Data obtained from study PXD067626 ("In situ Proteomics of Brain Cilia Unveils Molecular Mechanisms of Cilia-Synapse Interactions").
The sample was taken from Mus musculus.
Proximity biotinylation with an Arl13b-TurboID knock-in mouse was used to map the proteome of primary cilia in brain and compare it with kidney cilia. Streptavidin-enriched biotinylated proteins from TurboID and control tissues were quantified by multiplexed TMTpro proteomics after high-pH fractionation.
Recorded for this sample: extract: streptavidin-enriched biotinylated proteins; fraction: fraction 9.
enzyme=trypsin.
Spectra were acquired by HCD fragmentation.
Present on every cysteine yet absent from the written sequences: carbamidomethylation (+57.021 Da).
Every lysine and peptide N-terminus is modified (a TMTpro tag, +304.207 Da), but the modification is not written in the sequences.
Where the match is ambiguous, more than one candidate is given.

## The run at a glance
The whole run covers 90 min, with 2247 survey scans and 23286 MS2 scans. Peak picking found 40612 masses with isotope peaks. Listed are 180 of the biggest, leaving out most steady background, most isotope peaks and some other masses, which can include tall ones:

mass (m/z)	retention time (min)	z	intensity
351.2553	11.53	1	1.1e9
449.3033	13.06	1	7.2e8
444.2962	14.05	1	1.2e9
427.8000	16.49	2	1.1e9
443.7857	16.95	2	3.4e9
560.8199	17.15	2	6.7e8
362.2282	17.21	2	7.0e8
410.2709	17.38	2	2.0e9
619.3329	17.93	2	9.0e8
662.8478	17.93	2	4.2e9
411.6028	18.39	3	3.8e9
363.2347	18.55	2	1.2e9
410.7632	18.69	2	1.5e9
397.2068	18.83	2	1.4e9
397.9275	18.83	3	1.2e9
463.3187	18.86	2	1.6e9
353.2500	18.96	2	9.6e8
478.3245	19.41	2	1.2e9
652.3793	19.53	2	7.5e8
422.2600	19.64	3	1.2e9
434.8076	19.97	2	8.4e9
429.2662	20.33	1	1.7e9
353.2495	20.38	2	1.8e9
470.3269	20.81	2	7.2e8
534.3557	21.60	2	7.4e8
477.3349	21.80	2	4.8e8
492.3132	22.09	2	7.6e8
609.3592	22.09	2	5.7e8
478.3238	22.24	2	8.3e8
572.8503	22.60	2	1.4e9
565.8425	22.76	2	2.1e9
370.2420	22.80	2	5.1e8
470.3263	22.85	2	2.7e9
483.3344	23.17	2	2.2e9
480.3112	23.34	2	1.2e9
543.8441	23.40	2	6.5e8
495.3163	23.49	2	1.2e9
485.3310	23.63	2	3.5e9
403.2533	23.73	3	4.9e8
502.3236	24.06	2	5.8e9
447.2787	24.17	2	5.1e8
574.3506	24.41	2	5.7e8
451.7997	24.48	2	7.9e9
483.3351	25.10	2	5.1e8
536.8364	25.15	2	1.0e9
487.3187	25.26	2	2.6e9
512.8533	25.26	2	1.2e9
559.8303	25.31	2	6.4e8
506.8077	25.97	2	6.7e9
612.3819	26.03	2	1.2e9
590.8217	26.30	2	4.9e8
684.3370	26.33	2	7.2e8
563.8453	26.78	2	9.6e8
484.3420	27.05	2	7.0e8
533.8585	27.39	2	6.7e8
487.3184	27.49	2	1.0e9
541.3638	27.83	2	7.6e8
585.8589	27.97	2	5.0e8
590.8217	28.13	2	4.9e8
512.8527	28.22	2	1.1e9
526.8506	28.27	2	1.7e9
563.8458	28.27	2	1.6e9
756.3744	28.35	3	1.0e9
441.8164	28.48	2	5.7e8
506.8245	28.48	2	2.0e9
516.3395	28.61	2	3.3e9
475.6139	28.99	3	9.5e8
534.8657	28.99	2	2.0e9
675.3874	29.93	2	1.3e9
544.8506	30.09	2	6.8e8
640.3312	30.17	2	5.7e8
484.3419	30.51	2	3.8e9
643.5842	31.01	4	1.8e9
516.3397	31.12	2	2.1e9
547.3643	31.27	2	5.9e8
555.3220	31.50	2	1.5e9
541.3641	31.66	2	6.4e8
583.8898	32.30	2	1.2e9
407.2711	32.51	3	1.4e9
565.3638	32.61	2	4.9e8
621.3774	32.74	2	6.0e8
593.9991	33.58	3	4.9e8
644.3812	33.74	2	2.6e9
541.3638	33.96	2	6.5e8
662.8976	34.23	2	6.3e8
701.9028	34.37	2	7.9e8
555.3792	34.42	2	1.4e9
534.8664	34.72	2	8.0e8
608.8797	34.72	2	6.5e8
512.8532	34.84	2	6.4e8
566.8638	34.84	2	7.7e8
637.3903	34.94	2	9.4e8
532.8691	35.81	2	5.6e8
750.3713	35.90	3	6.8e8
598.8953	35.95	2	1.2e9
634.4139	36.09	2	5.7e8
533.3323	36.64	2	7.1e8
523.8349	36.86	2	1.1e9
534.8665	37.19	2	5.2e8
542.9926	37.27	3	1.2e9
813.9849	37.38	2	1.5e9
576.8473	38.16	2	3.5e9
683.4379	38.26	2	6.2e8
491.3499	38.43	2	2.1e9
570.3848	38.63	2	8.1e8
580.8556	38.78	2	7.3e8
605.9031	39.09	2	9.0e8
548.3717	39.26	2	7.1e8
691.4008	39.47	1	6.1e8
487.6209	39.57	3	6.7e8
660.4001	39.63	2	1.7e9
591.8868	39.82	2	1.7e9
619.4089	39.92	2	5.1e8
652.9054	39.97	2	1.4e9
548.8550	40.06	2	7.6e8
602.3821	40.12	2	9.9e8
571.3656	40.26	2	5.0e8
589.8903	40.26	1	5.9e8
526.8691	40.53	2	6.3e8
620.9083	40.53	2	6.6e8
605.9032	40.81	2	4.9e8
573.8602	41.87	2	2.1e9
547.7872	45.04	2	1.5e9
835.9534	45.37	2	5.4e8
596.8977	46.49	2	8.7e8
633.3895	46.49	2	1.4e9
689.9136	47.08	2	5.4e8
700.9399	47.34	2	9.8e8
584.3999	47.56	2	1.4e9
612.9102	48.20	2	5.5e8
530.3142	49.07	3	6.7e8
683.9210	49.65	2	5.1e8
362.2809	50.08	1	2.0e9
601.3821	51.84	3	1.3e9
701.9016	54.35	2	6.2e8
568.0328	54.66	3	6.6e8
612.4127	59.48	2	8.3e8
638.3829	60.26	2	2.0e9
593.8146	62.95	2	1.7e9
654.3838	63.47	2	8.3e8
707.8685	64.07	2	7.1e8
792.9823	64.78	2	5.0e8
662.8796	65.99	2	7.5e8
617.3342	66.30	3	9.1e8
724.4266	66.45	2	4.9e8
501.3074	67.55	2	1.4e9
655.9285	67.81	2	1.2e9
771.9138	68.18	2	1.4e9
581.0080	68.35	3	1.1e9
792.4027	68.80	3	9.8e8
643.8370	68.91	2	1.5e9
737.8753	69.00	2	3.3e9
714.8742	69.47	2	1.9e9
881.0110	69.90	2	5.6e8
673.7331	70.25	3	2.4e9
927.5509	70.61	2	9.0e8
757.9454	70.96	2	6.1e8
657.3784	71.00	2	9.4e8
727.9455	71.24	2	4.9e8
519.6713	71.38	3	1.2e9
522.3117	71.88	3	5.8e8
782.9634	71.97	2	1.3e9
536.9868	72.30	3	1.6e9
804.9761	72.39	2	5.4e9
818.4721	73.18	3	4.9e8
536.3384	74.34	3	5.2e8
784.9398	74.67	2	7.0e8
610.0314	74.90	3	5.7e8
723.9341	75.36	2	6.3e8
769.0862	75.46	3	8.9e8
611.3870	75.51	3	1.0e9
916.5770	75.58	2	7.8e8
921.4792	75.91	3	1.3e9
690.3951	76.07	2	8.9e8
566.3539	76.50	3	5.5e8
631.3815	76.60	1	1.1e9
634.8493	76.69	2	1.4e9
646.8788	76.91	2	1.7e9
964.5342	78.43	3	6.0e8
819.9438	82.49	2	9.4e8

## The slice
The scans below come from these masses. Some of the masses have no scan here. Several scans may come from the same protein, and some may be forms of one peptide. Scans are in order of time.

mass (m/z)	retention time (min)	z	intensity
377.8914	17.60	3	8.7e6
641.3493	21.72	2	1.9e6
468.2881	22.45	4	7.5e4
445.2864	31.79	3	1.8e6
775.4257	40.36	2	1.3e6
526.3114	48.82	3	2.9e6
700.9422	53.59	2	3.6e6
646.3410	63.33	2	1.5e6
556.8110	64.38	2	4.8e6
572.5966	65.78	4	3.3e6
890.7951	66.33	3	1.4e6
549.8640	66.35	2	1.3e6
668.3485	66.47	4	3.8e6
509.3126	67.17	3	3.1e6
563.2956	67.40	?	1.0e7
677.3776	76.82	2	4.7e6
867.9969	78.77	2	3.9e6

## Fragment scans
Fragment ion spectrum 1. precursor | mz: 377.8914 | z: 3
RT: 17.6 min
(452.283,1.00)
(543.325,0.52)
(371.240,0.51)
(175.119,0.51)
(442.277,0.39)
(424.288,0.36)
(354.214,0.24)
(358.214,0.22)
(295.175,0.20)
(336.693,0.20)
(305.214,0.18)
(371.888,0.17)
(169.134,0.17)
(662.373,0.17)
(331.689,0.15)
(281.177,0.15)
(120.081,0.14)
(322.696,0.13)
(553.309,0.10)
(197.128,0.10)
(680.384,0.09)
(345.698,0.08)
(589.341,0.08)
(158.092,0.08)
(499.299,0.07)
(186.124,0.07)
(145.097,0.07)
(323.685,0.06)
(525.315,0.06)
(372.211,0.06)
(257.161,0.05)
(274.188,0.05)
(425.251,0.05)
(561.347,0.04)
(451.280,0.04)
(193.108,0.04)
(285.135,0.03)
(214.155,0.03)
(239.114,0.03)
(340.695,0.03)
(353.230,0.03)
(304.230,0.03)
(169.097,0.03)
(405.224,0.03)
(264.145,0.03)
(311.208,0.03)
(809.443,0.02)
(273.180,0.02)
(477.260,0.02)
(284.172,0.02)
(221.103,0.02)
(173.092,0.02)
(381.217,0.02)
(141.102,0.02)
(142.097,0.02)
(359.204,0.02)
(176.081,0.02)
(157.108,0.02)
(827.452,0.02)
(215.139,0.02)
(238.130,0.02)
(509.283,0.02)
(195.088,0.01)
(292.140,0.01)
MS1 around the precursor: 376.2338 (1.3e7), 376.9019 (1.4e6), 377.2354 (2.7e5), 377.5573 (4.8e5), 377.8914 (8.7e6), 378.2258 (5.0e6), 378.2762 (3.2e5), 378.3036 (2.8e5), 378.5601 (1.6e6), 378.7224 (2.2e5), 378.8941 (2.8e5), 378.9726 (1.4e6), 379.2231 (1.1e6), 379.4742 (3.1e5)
Assignment: FHTAPVR
Confidence: 0.99
Ions assigned:
120.08 → immonium F
141.10 → AP-CO internal
145.10 → TA-CO internal
157.11 → y1-H2O
158.09 → y1-NH3
169.10 → AP internal
169.13 → PV-CO internal
173.09 → TA internal
175.12 → y1
186.12 → y3(2+)
197.13 → PV internal
221.10 → HT-H2O internal
239.11 → HT internal
257.16 → y2-NH3
274.19 → y2
295.18 → b2(2+)
305.21 → tag ion
331.69 → y6-H2O(2+)
336.69 → b3-H2O(2+)
340.70 → y6(2+)
345.70 → b3(2+)
353.23 → y3-H2O
354.21 → y3-NH3
371.24 → y3
371.89 → parent-H2O(3+)
381.22 → b4(2+)
424.29 → a1
425.25 → y4-NH3
442.28 → y4
452.28 → b1
525.32 → y5-H2O
543.33 → y5
561.35 → a2
589.34 → b2
662.37 → y6-H2O
680.38 → y6

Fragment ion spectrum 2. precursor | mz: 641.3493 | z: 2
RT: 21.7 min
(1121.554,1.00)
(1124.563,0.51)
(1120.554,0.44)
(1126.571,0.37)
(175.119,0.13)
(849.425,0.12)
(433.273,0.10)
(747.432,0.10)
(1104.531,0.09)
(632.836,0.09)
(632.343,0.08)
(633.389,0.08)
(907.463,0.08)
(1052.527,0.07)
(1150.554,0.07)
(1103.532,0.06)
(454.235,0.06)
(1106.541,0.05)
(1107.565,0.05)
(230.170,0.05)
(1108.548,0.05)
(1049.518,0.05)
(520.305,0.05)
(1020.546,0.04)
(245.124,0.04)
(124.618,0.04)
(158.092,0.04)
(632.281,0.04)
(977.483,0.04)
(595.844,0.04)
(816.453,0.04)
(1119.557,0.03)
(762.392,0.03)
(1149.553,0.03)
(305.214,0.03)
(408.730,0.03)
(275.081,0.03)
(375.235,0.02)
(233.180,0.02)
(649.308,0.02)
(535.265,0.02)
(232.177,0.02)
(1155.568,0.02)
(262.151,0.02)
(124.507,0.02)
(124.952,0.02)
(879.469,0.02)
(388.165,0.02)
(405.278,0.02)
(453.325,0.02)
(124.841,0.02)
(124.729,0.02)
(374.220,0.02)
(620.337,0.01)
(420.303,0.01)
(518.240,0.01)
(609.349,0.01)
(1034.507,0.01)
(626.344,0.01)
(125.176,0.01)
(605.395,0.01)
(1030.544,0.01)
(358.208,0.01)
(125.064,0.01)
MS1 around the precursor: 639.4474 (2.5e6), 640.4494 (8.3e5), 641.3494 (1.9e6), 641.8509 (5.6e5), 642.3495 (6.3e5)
Assignment: QSLNCLSR
Confidence: 0.99
Ions assigned:
158.09 → y1-NH3
175.12 → y1
245.12 → y2-NH3
262.15 → y2
305.21 → tag ion
358.21 → y3-NH3
375.24 → y3
388.17 → LNC internal
405.28 → a1
433.27 → b1
518.24 → y4-NH3
520.31 → b2
535.27 → y4
605.40 → a3
632.28 → y5-NH3
632.34 → parent-H2O(2+)
632.84 → parent-NH3(2+)
633.39 → b3
649.31 → y5
747.43 → b4
762.39 → y6
849.43 → y7
879.47 → a5
907.46 → b5
1020.55 → b6

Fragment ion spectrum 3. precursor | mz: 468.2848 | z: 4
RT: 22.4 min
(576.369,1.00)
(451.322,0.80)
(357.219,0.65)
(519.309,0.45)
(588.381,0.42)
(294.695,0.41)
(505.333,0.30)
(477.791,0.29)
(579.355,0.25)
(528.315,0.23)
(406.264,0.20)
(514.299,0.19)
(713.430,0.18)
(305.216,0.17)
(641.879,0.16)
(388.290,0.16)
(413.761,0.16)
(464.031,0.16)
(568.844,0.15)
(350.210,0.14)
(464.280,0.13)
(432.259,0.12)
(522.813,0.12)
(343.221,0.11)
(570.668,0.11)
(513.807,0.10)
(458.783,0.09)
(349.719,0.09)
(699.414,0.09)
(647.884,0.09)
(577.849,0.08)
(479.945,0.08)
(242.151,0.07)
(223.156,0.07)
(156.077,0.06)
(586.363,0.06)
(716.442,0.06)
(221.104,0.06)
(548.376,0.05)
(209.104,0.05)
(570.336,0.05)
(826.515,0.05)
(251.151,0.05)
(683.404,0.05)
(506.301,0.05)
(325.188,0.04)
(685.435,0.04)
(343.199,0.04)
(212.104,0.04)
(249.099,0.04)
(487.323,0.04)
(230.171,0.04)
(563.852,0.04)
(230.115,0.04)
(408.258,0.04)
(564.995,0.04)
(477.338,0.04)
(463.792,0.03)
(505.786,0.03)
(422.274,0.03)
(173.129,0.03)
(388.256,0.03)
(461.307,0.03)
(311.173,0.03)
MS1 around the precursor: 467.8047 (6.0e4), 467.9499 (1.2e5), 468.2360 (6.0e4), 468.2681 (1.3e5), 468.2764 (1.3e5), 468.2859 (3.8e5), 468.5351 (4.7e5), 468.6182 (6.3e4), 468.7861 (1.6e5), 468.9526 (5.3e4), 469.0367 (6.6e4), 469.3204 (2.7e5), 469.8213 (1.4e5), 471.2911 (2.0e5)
Assignment: TVAHIQTVQHK
Confidence: 0.99
Ions assigned:
209.10 → AH internal
212.10 → QT-H2O internal
223.16 → HI-CO internal
230.12 → QT internal
242.15 → IQ internal
251.15 → HI internal
294.70 → y2(2+)
305.22 → tag ion
325.19 → IQT-H2O internal
343.20 → IQT internal
350.21 → y3-NH3(2+)
357.22 → b4(2+)
406.26 → b1
408.26 → y4(2+)
413.76 → b5(2+)
432.26 → y8(3+)
451.32 → y1
458.78 → y5(2+)
464.03 → parent-NH3(4+)
464.28 → parent-NH3(4+) 13C
477.34 → a2
477.79 → b6(2+)
487.32 → b2-H2O
505.33 → b2
513.81 → y6-H2O(2+)
514.30 → y6-NH3(2+)
519.31 → b7-H2O(2+)
522.81 → y6(2+)
528.32 → b7(2+)
548.38 → a3
568.84 → b8-H2O(2+)
576.37 → b3
577.85 → b8(2+)
579.36 → y7(2+)
588.38 → y2
641.88 → b9(2+)
647.88 → y8(2+)
683.40 → y9(2+)
685.44 → a4
699.41 → y3-NH3
713.43 → b4
716.44 → y3
826.52 → b5

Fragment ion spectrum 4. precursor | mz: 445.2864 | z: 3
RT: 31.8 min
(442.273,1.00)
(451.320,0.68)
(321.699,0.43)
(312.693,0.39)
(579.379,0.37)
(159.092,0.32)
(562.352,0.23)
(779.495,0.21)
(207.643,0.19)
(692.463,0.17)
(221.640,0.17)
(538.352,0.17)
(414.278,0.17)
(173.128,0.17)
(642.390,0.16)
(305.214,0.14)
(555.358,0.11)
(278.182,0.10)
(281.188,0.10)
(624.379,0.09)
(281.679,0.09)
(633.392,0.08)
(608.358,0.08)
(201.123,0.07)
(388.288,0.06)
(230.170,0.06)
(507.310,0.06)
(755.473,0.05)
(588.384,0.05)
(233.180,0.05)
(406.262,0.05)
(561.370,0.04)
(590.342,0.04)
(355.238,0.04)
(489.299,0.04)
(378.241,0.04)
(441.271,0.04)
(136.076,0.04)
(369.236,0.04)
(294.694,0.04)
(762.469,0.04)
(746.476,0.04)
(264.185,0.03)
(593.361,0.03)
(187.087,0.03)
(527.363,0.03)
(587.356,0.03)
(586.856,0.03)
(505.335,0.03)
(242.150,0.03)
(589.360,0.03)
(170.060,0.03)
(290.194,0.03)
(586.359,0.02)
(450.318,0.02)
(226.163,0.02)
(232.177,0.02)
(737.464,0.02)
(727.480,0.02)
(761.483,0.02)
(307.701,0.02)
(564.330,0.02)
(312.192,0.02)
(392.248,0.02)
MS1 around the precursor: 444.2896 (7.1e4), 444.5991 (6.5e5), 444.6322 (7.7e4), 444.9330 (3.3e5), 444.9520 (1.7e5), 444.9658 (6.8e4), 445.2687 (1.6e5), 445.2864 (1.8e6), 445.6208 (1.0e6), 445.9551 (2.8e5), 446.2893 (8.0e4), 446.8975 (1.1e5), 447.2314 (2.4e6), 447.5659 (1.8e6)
Assignment: no peptide assigned

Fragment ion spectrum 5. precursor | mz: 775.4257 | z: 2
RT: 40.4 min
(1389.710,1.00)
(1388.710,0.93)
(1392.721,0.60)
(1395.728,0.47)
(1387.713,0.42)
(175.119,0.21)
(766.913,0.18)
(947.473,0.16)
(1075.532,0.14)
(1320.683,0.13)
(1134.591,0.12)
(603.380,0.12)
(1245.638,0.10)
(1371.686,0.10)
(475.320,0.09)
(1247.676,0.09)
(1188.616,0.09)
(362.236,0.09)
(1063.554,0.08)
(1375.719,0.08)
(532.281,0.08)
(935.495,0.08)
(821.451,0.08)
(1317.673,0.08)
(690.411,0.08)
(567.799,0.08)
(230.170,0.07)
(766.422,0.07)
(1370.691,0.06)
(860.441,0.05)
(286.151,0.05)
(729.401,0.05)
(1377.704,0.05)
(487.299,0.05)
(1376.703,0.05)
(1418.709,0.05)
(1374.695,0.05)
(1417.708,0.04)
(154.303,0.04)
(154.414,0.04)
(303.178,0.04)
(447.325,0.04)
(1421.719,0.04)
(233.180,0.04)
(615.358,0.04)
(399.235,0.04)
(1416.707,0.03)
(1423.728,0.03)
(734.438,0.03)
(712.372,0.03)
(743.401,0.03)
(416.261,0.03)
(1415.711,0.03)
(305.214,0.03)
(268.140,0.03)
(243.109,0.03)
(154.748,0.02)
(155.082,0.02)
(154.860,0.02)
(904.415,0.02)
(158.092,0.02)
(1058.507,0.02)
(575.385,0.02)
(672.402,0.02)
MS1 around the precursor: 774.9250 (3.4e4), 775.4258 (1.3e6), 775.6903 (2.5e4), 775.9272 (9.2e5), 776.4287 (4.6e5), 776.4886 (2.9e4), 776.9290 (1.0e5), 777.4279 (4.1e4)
Assignment: GLQSMNQALQR
Confidence: 0.99
Ions assigned:
158.09 → y1-NH3
175.12 → y1
286.15 → y2-NH3
303.18 → y2
305.21 → tag ion
362.24 → b1
399.24 → y3-NH3
416.26 → y3
447.33 → a2
475.32 → b2
487.30 → y4
575.39 → a3
603.38 → b3
615.36 → y5
672.40 → b4-H2O
690.41 → b4
712.37 → y6-NH3
729.40 → y6
766.42 → parent-H2O(2+)
766.91 → parent-NH3(2+)
821.45 → b5
860.44 → y7
935.50 → b6
947.47 → y8
1058.51 → y9-NH3
1063.55 → b7
1075.53 → y9
1134.59 → b8
1188.62 → y10
1247.68 → b9

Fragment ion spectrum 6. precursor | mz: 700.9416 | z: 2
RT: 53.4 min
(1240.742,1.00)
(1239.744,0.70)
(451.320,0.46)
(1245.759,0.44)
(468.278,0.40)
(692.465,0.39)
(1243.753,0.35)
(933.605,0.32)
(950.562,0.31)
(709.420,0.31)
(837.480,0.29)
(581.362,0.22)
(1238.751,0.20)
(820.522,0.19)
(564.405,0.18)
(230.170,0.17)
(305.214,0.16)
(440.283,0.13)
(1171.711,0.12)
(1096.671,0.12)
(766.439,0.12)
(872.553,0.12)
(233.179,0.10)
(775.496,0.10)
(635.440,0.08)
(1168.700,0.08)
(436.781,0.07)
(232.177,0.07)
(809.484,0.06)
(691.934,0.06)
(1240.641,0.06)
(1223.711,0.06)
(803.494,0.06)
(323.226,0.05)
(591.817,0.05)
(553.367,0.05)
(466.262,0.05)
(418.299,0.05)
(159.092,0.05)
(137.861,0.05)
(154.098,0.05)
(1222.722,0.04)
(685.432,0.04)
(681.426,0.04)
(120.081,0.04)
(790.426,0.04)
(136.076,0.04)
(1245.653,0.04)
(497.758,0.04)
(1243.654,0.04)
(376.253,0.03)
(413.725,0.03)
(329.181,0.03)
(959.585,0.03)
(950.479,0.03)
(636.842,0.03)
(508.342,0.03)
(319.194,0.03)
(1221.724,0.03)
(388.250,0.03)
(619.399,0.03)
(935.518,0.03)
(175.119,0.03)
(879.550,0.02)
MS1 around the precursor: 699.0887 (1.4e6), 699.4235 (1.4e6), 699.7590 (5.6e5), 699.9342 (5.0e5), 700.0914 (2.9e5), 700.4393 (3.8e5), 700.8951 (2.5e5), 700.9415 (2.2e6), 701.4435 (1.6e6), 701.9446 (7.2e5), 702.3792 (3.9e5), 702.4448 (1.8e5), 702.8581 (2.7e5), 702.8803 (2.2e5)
Assignment: YLQGALK
Confidence: 0.99
Ions assigned:
136.08 → immonium Y
305.21 → tag ion
440.28 → a1
451.32 → y1
468.28 → b1
553.37 → a2
564.41 → y2
581.36 → b2
635.44 → y3
681.43 → a3
691.93 → parent-H2O(2+)
692.47 → y4
709.42 → b3
766.44 → b4
803.49 → y5-NH3
809.48 → a5
820.52 → y5
837.48 → b5
933.61 → y6
950.56 → b6

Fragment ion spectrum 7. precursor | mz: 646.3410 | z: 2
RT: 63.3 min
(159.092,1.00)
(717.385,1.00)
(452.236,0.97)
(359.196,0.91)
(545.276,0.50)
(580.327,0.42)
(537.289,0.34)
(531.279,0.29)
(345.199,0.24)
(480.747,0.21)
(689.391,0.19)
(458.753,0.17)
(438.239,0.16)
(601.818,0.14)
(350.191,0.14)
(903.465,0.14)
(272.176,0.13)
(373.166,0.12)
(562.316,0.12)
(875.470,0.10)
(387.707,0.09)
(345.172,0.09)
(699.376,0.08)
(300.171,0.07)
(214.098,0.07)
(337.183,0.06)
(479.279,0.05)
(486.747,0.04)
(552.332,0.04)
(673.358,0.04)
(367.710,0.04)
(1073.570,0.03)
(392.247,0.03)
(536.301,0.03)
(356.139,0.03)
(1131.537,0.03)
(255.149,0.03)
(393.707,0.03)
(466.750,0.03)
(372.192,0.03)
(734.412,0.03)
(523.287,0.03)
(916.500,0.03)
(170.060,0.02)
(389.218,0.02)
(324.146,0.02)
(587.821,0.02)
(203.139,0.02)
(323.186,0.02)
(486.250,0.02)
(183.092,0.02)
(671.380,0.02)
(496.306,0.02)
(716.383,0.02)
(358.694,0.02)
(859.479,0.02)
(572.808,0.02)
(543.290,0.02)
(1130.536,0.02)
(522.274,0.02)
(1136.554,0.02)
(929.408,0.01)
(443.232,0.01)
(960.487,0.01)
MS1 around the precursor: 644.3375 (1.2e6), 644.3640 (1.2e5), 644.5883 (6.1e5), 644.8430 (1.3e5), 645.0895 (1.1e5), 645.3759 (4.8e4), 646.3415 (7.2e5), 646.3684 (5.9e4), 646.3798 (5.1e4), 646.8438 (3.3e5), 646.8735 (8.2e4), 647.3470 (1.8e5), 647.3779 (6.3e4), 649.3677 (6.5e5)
Assignment: SSTHWWLA
Confidence: 0.99
Ions assigned:
159.09 → immonium W
203.14 → y2
272.18 → WL-CO internal
300.17 → WL internal
324.15 → HW internal
345.17 → WW-CO internal
350.19 → b4-H2O(2+)
359.20 → b4(2+)
373.17 → WW internal
389.22 → y3
392.25 → b1
443.23 → b5-H2O(2+)
452.24 → b5(2+)
479.28 → b2
486.25 → WWL internal
545.28 → b6(2+)
552.33 → a3
562.32 → b3-H2O
580.33 → b3
601.82 → b7(2+)
689.39 → a4
699.38 → b4-H2O
717.39 → b4
875.47 → a5
903.47 → b5

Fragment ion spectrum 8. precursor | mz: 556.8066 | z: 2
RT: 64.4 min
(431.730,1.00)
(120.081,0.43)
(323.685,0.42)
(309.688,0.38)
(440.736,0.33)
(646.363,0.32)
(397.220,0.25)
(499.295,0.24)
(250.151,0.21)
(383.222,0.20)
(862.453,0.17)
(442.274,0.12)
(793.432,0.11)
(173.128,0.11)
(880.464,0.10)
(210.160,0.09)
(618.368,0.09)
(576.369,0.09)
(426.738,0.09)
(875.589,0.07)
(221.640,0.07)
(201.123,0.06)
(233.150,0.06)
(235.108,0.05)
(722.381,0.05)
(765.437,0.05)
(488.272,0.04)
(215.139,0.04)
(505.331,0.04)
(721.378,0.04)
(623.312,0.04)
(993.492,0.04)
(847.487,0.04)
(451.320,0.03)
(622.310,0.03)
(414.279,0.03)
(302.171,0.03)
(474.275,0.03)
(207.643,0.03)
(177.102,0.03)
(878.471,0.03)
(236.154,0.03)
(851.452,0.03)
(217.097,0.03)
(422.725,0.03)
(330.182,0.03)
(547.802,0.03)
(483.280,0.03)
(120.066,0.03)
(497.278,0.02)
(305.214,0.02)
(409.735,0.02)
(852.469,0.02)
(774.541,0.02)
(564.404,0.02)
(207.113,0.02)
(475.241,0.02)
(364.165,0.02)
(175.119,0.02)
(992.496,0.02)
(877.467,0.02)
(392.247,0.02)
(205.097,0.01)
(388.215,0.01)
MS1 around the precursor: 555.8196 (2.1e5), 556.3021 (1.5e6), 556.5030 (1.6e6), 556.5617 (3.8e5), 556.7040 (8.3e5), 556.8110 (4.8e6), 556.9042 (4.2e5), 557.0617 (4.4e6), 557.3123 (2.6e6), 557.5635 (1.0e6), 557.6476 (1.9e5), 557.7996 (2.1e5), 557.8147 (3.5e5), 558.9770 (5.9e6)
Assignment: HGFFSLT
Confidence: 0.98
Ions assigned:
120.07 → y1
120.08 → immonium F
173.13 → SL-CO internal
177.10 → GF-CO internal
201.12 → SL internal
205.10 → GF internal
207.11 → FS-CO internal
215.14 → y2-H2O
217.10 → FS-H2O internal
233.15 → y2
235.11 → FS internal
302.17 → y3-H2O
305.21 → tag ion
388.22 → b4-H2O(2+)
397.22 → b4(2+)
414.28 → a1
431.73 → b5-H2O(2+)
440.74 → b5(2+)
442.27 → b1
488.27 → b6-H2O(2+)
497.28 → b6(2+)
499.30 → b2
547.80 → parent-H2O(2+)
618.37 → a3
646.36 → b3
765.44 → a4
793.43 → b4
852.47 → a5
862.45 → b5-H2O
880.46 → b5

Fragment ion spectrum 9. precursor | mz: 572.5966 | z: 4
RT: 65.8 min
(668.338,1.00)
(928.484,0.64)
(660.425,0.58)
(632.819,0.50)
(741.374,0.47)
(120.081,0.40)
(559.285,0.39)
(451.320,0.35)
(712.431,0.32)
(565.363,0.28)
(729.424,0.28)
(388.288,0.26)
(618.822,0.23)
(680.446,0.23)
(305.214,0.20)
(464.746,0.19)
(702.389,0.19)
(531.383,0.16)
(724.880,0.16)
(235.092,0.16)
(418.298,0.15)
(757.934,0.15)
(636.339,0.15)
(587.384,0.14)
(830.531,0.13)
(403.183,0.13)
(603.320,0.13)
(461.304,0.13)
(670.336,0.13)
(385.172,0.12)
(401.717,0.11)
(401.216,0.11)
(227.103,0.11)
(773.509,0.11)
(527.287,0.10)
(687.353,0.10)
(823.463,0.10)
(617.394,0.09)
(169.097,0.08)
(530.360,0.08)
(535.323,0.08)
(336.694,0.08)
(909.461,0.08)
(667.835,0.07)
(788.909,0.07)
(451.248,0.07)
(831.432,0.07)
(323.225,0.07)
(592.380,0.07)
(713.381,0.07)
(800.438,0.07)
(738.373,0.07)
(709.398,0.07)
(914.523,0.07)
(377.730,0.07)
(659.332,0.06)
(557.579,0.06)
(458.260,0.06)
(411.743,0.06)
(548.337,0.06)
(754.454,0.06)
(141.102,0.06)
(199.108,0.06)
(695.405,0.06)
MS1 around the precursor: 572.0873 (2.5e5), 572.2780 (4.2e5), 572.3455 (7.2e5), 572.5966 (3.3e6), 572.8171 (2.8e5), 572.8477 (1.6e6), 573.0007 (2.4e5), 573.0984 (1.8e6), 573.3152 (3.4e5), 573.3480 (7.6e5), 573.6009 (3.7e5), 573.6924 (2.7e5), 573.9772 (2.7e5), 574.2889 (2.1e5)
Assignment: LLELGPKPEVAQQTR
Confidence: 0.99
Ions assigned:
305.21 → tag ion
418.30 → b1
464.75 → y8(2+)
531.38 → b2
587.38 → GPK internal
603.32 → y5
660.43 → b3
680.45 → b7(2+)
702.39 → y6
729.42 → y10(2+)
757.93 → y11(2+)
773.51 → b4
830.53 → b5
831.43 → y7
928.48 → y8

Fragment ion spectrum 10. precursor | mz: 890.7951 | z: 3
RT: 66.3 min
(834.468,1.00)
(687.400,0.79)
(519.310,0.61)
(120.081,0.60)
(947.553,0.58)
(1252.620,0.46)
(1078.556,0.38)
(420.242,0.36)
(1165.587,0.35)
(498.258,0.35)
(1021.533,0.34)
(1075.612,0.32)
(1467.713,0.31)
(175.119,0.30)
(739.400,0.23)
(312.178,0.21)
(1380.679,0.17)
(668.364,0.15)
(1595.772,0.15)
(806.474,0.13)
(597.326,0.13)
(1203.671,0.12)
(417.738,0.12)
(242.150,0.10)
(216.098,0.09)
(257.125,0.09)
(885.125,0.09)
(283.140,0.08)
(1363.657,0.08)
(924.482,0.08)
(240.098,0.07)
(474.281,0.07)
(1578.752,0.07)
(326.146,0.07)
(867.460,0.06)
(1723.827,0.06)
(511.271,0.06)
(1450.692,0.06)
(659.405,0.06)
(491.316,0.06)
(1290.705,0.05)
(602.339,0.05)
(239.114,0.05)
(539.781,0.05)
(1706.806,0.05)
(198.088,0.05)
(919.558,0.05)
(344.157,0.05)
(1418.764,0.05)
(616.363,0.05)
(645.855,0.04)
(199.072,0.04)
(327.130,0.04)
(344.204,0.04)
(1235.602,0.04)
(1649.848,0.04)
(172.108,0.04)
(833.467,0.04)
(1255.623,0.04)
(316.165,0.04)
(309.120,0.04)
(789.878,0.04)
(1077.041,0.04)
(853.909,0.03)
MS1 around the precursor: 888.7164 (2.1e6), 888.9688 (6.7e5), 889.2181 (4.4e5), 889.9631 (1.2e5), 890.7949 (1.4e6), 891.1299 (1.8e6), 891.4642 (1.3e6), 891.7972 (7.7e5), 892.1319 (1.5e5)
Assignment: DVPAFLQQSQSSGPGQAAVWHR
Confidence: 0.99
Ions assigned:
120.08 → immonium F
175.12 → y1
198.09 → QS-H2O internal
216.10 → QS internal
242.15 → LQ internal
257.13 → QQ internal
283.14 → PGQ internal
312.18 → y2
316.17 → PAF internal
326.15 → QQS-H2O internal
344.16 → QQS internal
420.24 → b1
491.32 → a2
498.26 → y3
511.27 → y9(2+)
519.31 → b2
539.78 → y10(2+)
597.33 → y4
616.36 → b3
659.41 → a4
668.36 → y5
687.40 → b4
739.40 → y6
789.88 → y15-NH3(2+)
806.47 → a5
834.47 → b5
853.91 → y16-NH3(2+)
867.46 → y7
885.13 → parent-NH3(3+)
919.56 → a6
924.48 → y8
947.55 → b6
1021.53 → y9
1075.61 → b7
1078.56 → y10
1165.59 → y11
1203.67 → b8
1235.60 → y12-NH3
1252.62 → y12
1290.71 → b9
1363.66 → y13-NH3
1380.68 → y13
1418.76 → b10
1450.69 → y14-NH3
1467.71 → y14
1578.75 → y15-NH3
1595.77 → y15
1649.85 → b13
1706.81 → y16-NH3
1723.83 → y16

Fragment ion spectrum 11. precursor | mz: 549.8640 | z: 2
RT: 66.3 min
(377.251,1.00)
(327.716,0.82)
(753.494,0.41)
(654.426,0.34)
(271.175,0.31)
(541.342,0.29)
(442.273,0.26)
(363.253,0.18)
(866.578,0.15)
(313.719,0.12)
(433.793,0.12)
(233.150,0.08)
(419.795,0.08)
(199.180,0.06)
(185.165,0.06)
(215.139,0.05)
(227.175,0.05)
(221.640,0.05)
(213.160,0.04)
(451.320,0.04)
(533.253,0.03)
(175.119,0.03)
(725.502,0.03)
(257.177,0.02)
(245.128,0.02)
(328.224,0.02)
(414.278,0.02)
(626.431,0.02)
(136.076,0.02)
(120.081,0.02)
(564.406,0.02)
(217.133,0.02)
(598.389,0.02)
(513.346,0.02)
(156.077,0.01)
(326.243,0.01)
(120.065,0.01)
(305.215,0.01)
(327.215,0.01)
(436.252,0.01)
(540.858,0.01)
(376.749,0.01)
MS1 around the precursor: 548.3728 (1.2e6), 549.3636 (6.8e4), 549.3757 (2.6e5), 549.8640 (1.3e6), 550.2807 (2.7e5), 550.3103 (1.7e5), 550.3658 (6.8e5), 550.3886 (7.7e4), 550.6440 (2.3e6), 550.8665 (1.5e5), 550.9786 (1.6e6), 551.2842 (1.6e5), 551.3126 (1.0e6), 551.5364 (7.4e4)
Assignment: HVLVILT
Confidence: 0.99
Ions assigned:
120.07 → y1
185.17 → VL-CO internal
199.18 → IL-CO internal
213.16 → VL internal
215.14 → y2-H2O
227.18 → IL internal
233.15 → y2
305.22 → tag ion
326.24 → LVI internal
328.22 → y3-H2O
377.25 → b4(2+)
414.28 → a1
433.79 → b5(2+)
442.27 → b1
513.35 → a2
540.86 → parent-H2O(2+)
541.34 → b2
626.43 → a3
654.43 → b3
725.50 → a4
753.49 → b4
866.58 → b5

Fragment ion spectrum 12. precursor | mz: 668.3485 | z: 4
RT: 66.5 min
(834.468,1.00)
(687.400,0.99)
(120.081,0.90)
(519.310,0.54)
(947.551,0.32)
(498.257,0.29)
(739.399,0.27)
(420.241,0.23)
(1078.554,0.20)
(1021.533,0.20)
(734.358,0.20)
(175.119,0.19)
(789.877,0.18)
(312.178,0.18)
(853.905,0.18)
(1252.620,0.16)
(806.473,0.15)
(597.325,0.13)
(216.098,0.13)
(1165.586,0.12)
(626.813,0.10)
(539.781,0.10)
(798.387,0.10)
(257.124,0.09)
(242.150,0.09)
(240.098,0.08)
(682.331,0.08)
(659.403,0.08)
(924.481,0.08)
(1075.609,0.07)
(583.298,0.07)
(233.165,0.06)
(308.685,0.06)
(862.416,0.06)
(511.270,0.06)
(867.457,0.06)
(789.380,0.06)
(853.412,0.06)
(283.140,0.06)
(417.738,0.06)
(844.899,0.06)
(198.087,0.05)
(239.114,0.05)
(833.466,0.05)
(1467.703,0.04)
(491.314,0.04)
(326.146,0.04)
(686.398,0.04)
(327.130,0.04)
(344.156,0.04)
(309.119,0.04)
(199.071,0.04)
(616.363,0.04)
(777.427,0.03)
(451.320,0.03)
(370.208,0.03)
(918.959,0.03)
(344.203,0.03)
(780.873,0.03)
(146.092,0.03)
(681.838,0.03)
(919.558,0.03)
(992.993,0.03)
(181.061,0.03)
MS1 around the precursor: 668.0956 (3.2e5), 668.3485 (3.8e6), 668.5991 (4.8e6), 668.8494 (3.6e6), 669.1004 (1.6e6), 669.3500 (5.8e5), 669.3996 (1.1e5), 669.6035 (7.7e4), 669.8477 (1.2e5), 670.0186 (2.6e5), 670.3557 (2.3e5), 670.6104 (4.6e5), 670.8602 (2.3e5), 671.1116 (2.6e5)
The same neutral mass as scan 10, in a different charge state and at about the same time. Shared peaks include scan 10's y8, y9, y9(2+), y10, y10(2+), y11, y12 and y14.
Assignment: DVPAFLQQSQSSGPGQAAVWHR
Confidence: 0.99
Ions assigned:
120.08 → immonium F
175.12 → y1
198.09 → QS-H2O internal
216.10 → QS internal
242.15 → LQ internal
257.12 → QQ internal
283.14 → PGQ internal
312.18 → y2
326.15 → QQS-H2O internal
344.16 → QQS internal
370.21 → y6(2+)
420.24 → b1
491.31 → a2
498.26 → y3
511.27 → y9(2+)
519.31 → b2
539.78 → y10(2+)
583.30 → y11(2+)
597.33 → y4
616.36 → b3
626.81 → y12(2+)
659.40 → a4
681.84 → y13-H2O(2+)
682.33 → y13-NH3(2+)
687.40 → b4
734.36 → y14(2+)
739.40 → y6
789.38 → y15-H2O(2+)
789.88 → y15-NH3(2+)
798.39 → y15(2+)
806.47 → a5
834.47 → b5
853.41 → y16-H2O(2+)
853.91 → y16-NH3(2+)
862.42 → y16(2+)
867.46 → y7
918.96 → y17(2+)
919.56 → a6
924.48 → y8
947.55 → b6
1021.53 → y9
1075.61 → b7
1078.55 → y10
1165.59 → y11
1252.62 → y12
1467.70 → y14

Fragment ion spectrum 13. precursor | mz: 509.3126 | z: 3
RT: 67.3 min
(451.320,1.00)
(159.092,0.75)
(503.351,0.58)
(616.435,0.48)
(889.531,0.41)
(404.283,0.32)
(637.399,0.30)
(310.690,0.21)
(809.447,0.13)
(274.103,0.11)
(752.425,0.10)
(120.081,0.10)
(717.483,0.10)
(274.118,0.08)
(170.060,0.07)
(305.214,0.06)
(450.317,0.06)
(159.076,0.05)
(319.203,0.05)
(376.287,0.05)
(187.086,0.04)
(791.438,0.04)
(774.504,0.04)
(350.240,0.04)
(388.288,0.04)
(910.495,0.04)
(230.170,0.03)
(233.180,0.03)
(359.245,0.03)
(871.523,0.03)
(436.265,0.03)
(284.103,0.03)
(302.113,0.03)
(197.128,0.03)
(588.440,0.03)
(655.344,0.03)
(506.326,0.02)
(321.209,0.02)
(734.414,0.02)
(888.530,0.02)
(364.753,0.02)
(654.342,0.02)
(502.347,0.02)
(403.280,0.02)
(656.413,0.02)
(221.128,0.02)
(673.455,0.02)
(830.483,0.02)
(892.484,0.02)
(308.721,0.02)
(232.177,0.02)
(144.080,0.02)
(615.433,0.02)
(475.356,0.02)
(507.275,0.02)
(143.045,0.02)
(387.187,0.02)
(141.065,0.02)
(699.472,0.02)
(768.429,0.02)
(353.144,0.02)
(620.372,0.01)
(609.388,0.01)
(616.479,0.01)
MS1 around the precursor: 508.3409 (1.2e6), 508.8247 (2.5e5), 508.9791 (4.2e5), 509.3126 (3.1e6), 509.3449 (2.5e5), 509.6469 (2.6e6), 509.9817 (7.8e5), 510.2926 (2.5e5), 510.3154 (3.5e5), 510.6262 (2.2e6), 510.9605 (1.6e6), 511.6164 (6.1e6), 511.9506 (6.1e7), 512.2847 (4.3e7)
Assignment: VVLTGDWK
Confidence: 0.99
Ions assigned:
141.07 → TG-H2O internal
159.08 → TG internal
159.09 → immonium W
274.10 → TGD internal
274.12 → DW-CO internal
302.11 → DW internal
305.21 → tag ion
310.69 → y2-NH3(2+)
319.20 → y2(2+)
376.29 → a1
387.19 → LTGD internal
404.28 → b1
451.32 → y1
475.36 → a2
503.35 → b2
588.44 → a3
616.44 → b3
620.37 → y2-NH3
637.40 → y2
699.47 → b4-H2O
717.48 → b4
734.41 → y3-H2O
752.43 → y3
774.50 → b5
791.44 → y4-H2O
809.45 → y4
871.52 → b6-H2O
889.53 → b6
892.48 → y5-H2O
910.50 → y5

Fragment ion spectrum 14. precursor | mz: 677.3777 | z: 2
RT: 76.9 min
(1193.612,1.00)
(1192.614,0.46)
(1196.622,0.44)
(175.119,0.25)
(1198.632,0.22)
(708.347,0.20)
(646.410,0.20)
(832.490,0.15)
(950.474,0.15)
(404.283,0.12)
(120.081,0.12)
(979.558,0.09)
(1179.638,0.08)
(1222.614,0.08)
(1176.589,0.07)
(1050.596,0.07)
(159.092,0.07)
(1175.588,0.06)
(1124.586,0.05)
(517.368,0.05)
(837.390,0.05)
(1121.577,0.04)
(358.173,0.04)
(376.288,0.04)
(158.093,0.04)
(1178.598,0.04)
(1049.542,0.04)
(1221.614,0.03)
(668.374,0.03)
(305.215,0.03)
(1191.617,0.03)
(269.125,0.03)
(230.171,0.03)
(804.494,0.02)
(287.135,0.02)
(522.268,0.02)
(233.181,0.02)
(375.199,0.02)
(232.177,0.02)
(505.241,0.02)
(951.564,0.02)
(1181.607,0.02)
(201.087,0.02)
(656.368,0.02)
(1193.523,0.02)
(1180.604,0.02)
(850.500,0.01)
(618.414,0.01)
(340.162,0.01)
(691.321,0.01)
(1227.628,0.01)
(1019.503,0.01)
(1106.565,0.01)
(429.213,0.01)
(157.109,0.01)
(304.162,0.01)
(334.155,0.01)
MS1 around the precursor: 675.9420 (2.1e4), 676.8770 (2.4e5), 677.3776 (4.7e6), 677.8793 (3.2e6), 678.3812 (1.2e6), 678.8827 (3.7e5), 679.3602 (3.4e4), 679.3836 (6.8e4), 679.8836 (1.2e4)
Assignment: VLEWFAER
Confidence: 0.99
Ions assigned:
120.08 → immonium F
157.11 → y1-H2O
158.09 → y1-NH3
159.09 → immonium W
175.12 → y1
287.14 → y2-NH3
304.16 → y2
305.22 → tag ion
358.17 → y3-NH3
375.20 → y3
376.29 → a1
404.28 → b1
429.21 → LEW internal
505.24 → y4-NH3
517.37 → b2
522.27 → y4
618.41 → a3
646.41 → b3
668.37 → parent-H2O(2+)
691.32 → y5-NH3
708.35 → y5
804.49 → a4
832.49 → b4
837.39 → y6
950.47 → y7
951.56 → a5
979.56 → b5
1050.60 → b6
1179.64 → b7

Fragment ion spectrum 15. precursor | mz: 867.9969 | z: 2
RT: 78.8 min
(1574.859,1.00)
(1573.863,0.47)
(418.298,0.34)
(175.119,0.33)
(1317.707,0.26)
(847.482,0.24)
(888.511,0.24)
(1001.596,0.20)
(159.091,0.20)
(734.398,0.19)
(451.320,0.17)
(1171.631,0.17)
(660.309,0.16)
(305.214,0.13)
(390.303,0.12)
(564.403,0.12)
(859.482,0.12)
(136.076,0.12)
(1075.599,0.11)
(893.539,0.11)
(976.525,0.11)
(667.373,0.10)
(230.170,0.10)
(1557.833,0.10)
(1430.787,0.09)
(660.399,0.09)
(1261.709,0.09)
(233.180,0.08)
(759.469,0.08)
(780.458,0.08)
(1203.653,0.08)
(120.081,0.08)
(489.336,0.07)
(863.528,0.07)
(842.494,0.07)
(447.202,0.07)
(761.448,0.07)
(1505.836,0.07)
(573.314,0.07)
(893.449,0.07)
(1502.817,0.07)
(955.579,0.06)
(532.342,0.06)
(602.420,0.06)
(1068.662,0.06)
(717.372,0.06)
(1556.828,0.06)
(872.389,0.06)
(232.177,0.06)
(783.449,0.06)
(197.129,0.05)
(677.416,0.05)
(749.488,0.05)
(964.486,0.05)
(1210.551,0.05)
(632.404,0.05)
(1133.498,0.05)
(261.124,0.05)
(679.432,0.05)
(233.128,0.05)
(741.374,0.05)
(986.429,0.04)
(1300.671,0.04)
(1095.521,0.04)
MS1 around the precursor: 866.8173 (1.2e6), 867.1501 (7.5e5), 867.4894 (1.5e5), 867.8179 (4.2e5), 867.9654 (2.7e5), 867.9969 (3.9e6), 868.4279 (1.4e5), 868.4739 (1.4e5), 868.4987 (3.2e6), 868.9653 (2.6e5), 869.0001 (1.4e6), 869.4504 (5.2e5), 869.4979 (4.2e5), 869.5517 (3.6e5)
Assignment: LNQVELPYWLR
Confidence: 0.99
Ions assigned:
136.08 → immonium Y
159.09 → immonium W
175.12 → y1
233.13 → PY-CO internal
261.12 → PY internal
305.21 → tag ion
390.30 → a1
418.30 → b1
447.20 → PYW internal
532.34 → b2
632.40 → a3
660.40 → b3
717.37 → y5-NH3
734.40 → y5
759.47 → b4
847.48 → y6
859.48 → parent-NH3(2+)
888.51 → b5
976.53 → y7
1001.60 → b6
1075.60 → y8
1203.65 → y9
1261.71 → b8
1300.67 → y10-NH3

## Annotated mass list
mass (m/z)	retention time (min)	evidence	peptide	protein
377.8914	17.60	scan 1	FHTAPVR	Pisd
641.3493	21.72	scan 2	QSLNCLSR	Lancl1
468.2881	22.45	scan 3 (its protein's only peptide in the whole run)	TVAHIQTVQHK	Acadl (rests on one peptide)
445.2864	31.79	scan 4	unknown	-
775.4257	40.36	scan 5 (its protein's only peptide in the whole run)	GLQSMNQALQR	Rabl6 (rests on one peptide)
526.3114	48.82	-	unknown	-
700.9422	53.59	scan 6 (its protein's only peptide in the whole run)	YLQGALK	Trappc10 (rests on one peptide)
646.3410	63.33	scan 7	SSTHWWLA	Nckipsd
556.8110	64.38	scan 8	HGFFSLT	Pisd
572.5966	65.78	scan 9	LLELGPKPEVAQQTR	Copa
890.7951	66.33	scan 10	DVPAFLQQSQSSGPGQAAVWHR	Psmd13
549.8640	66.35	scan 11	HVLVILT	Atp6v1b2 (or a close relative)
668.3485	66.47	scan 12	DVPAFLQQSQSSGPGQAAVWHR	Psmd13
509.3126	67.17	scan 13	VVLTGDWK	Pisd
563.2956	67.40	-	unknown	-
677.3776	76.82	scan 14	VLEWFAER	Ehd1 (or a close relative)
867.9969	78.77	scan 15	LNQVELPYWLR	Pisd

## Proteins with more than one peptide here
- Scans 1, 8, 13 and 15: 4 peptides of Phosphatidylserine decarboxylase proenzyme, mitochondrial (Pisd, Q8BSF4). These scans cover residues 50-56, 123-133 and 302-316 of its 406 residues.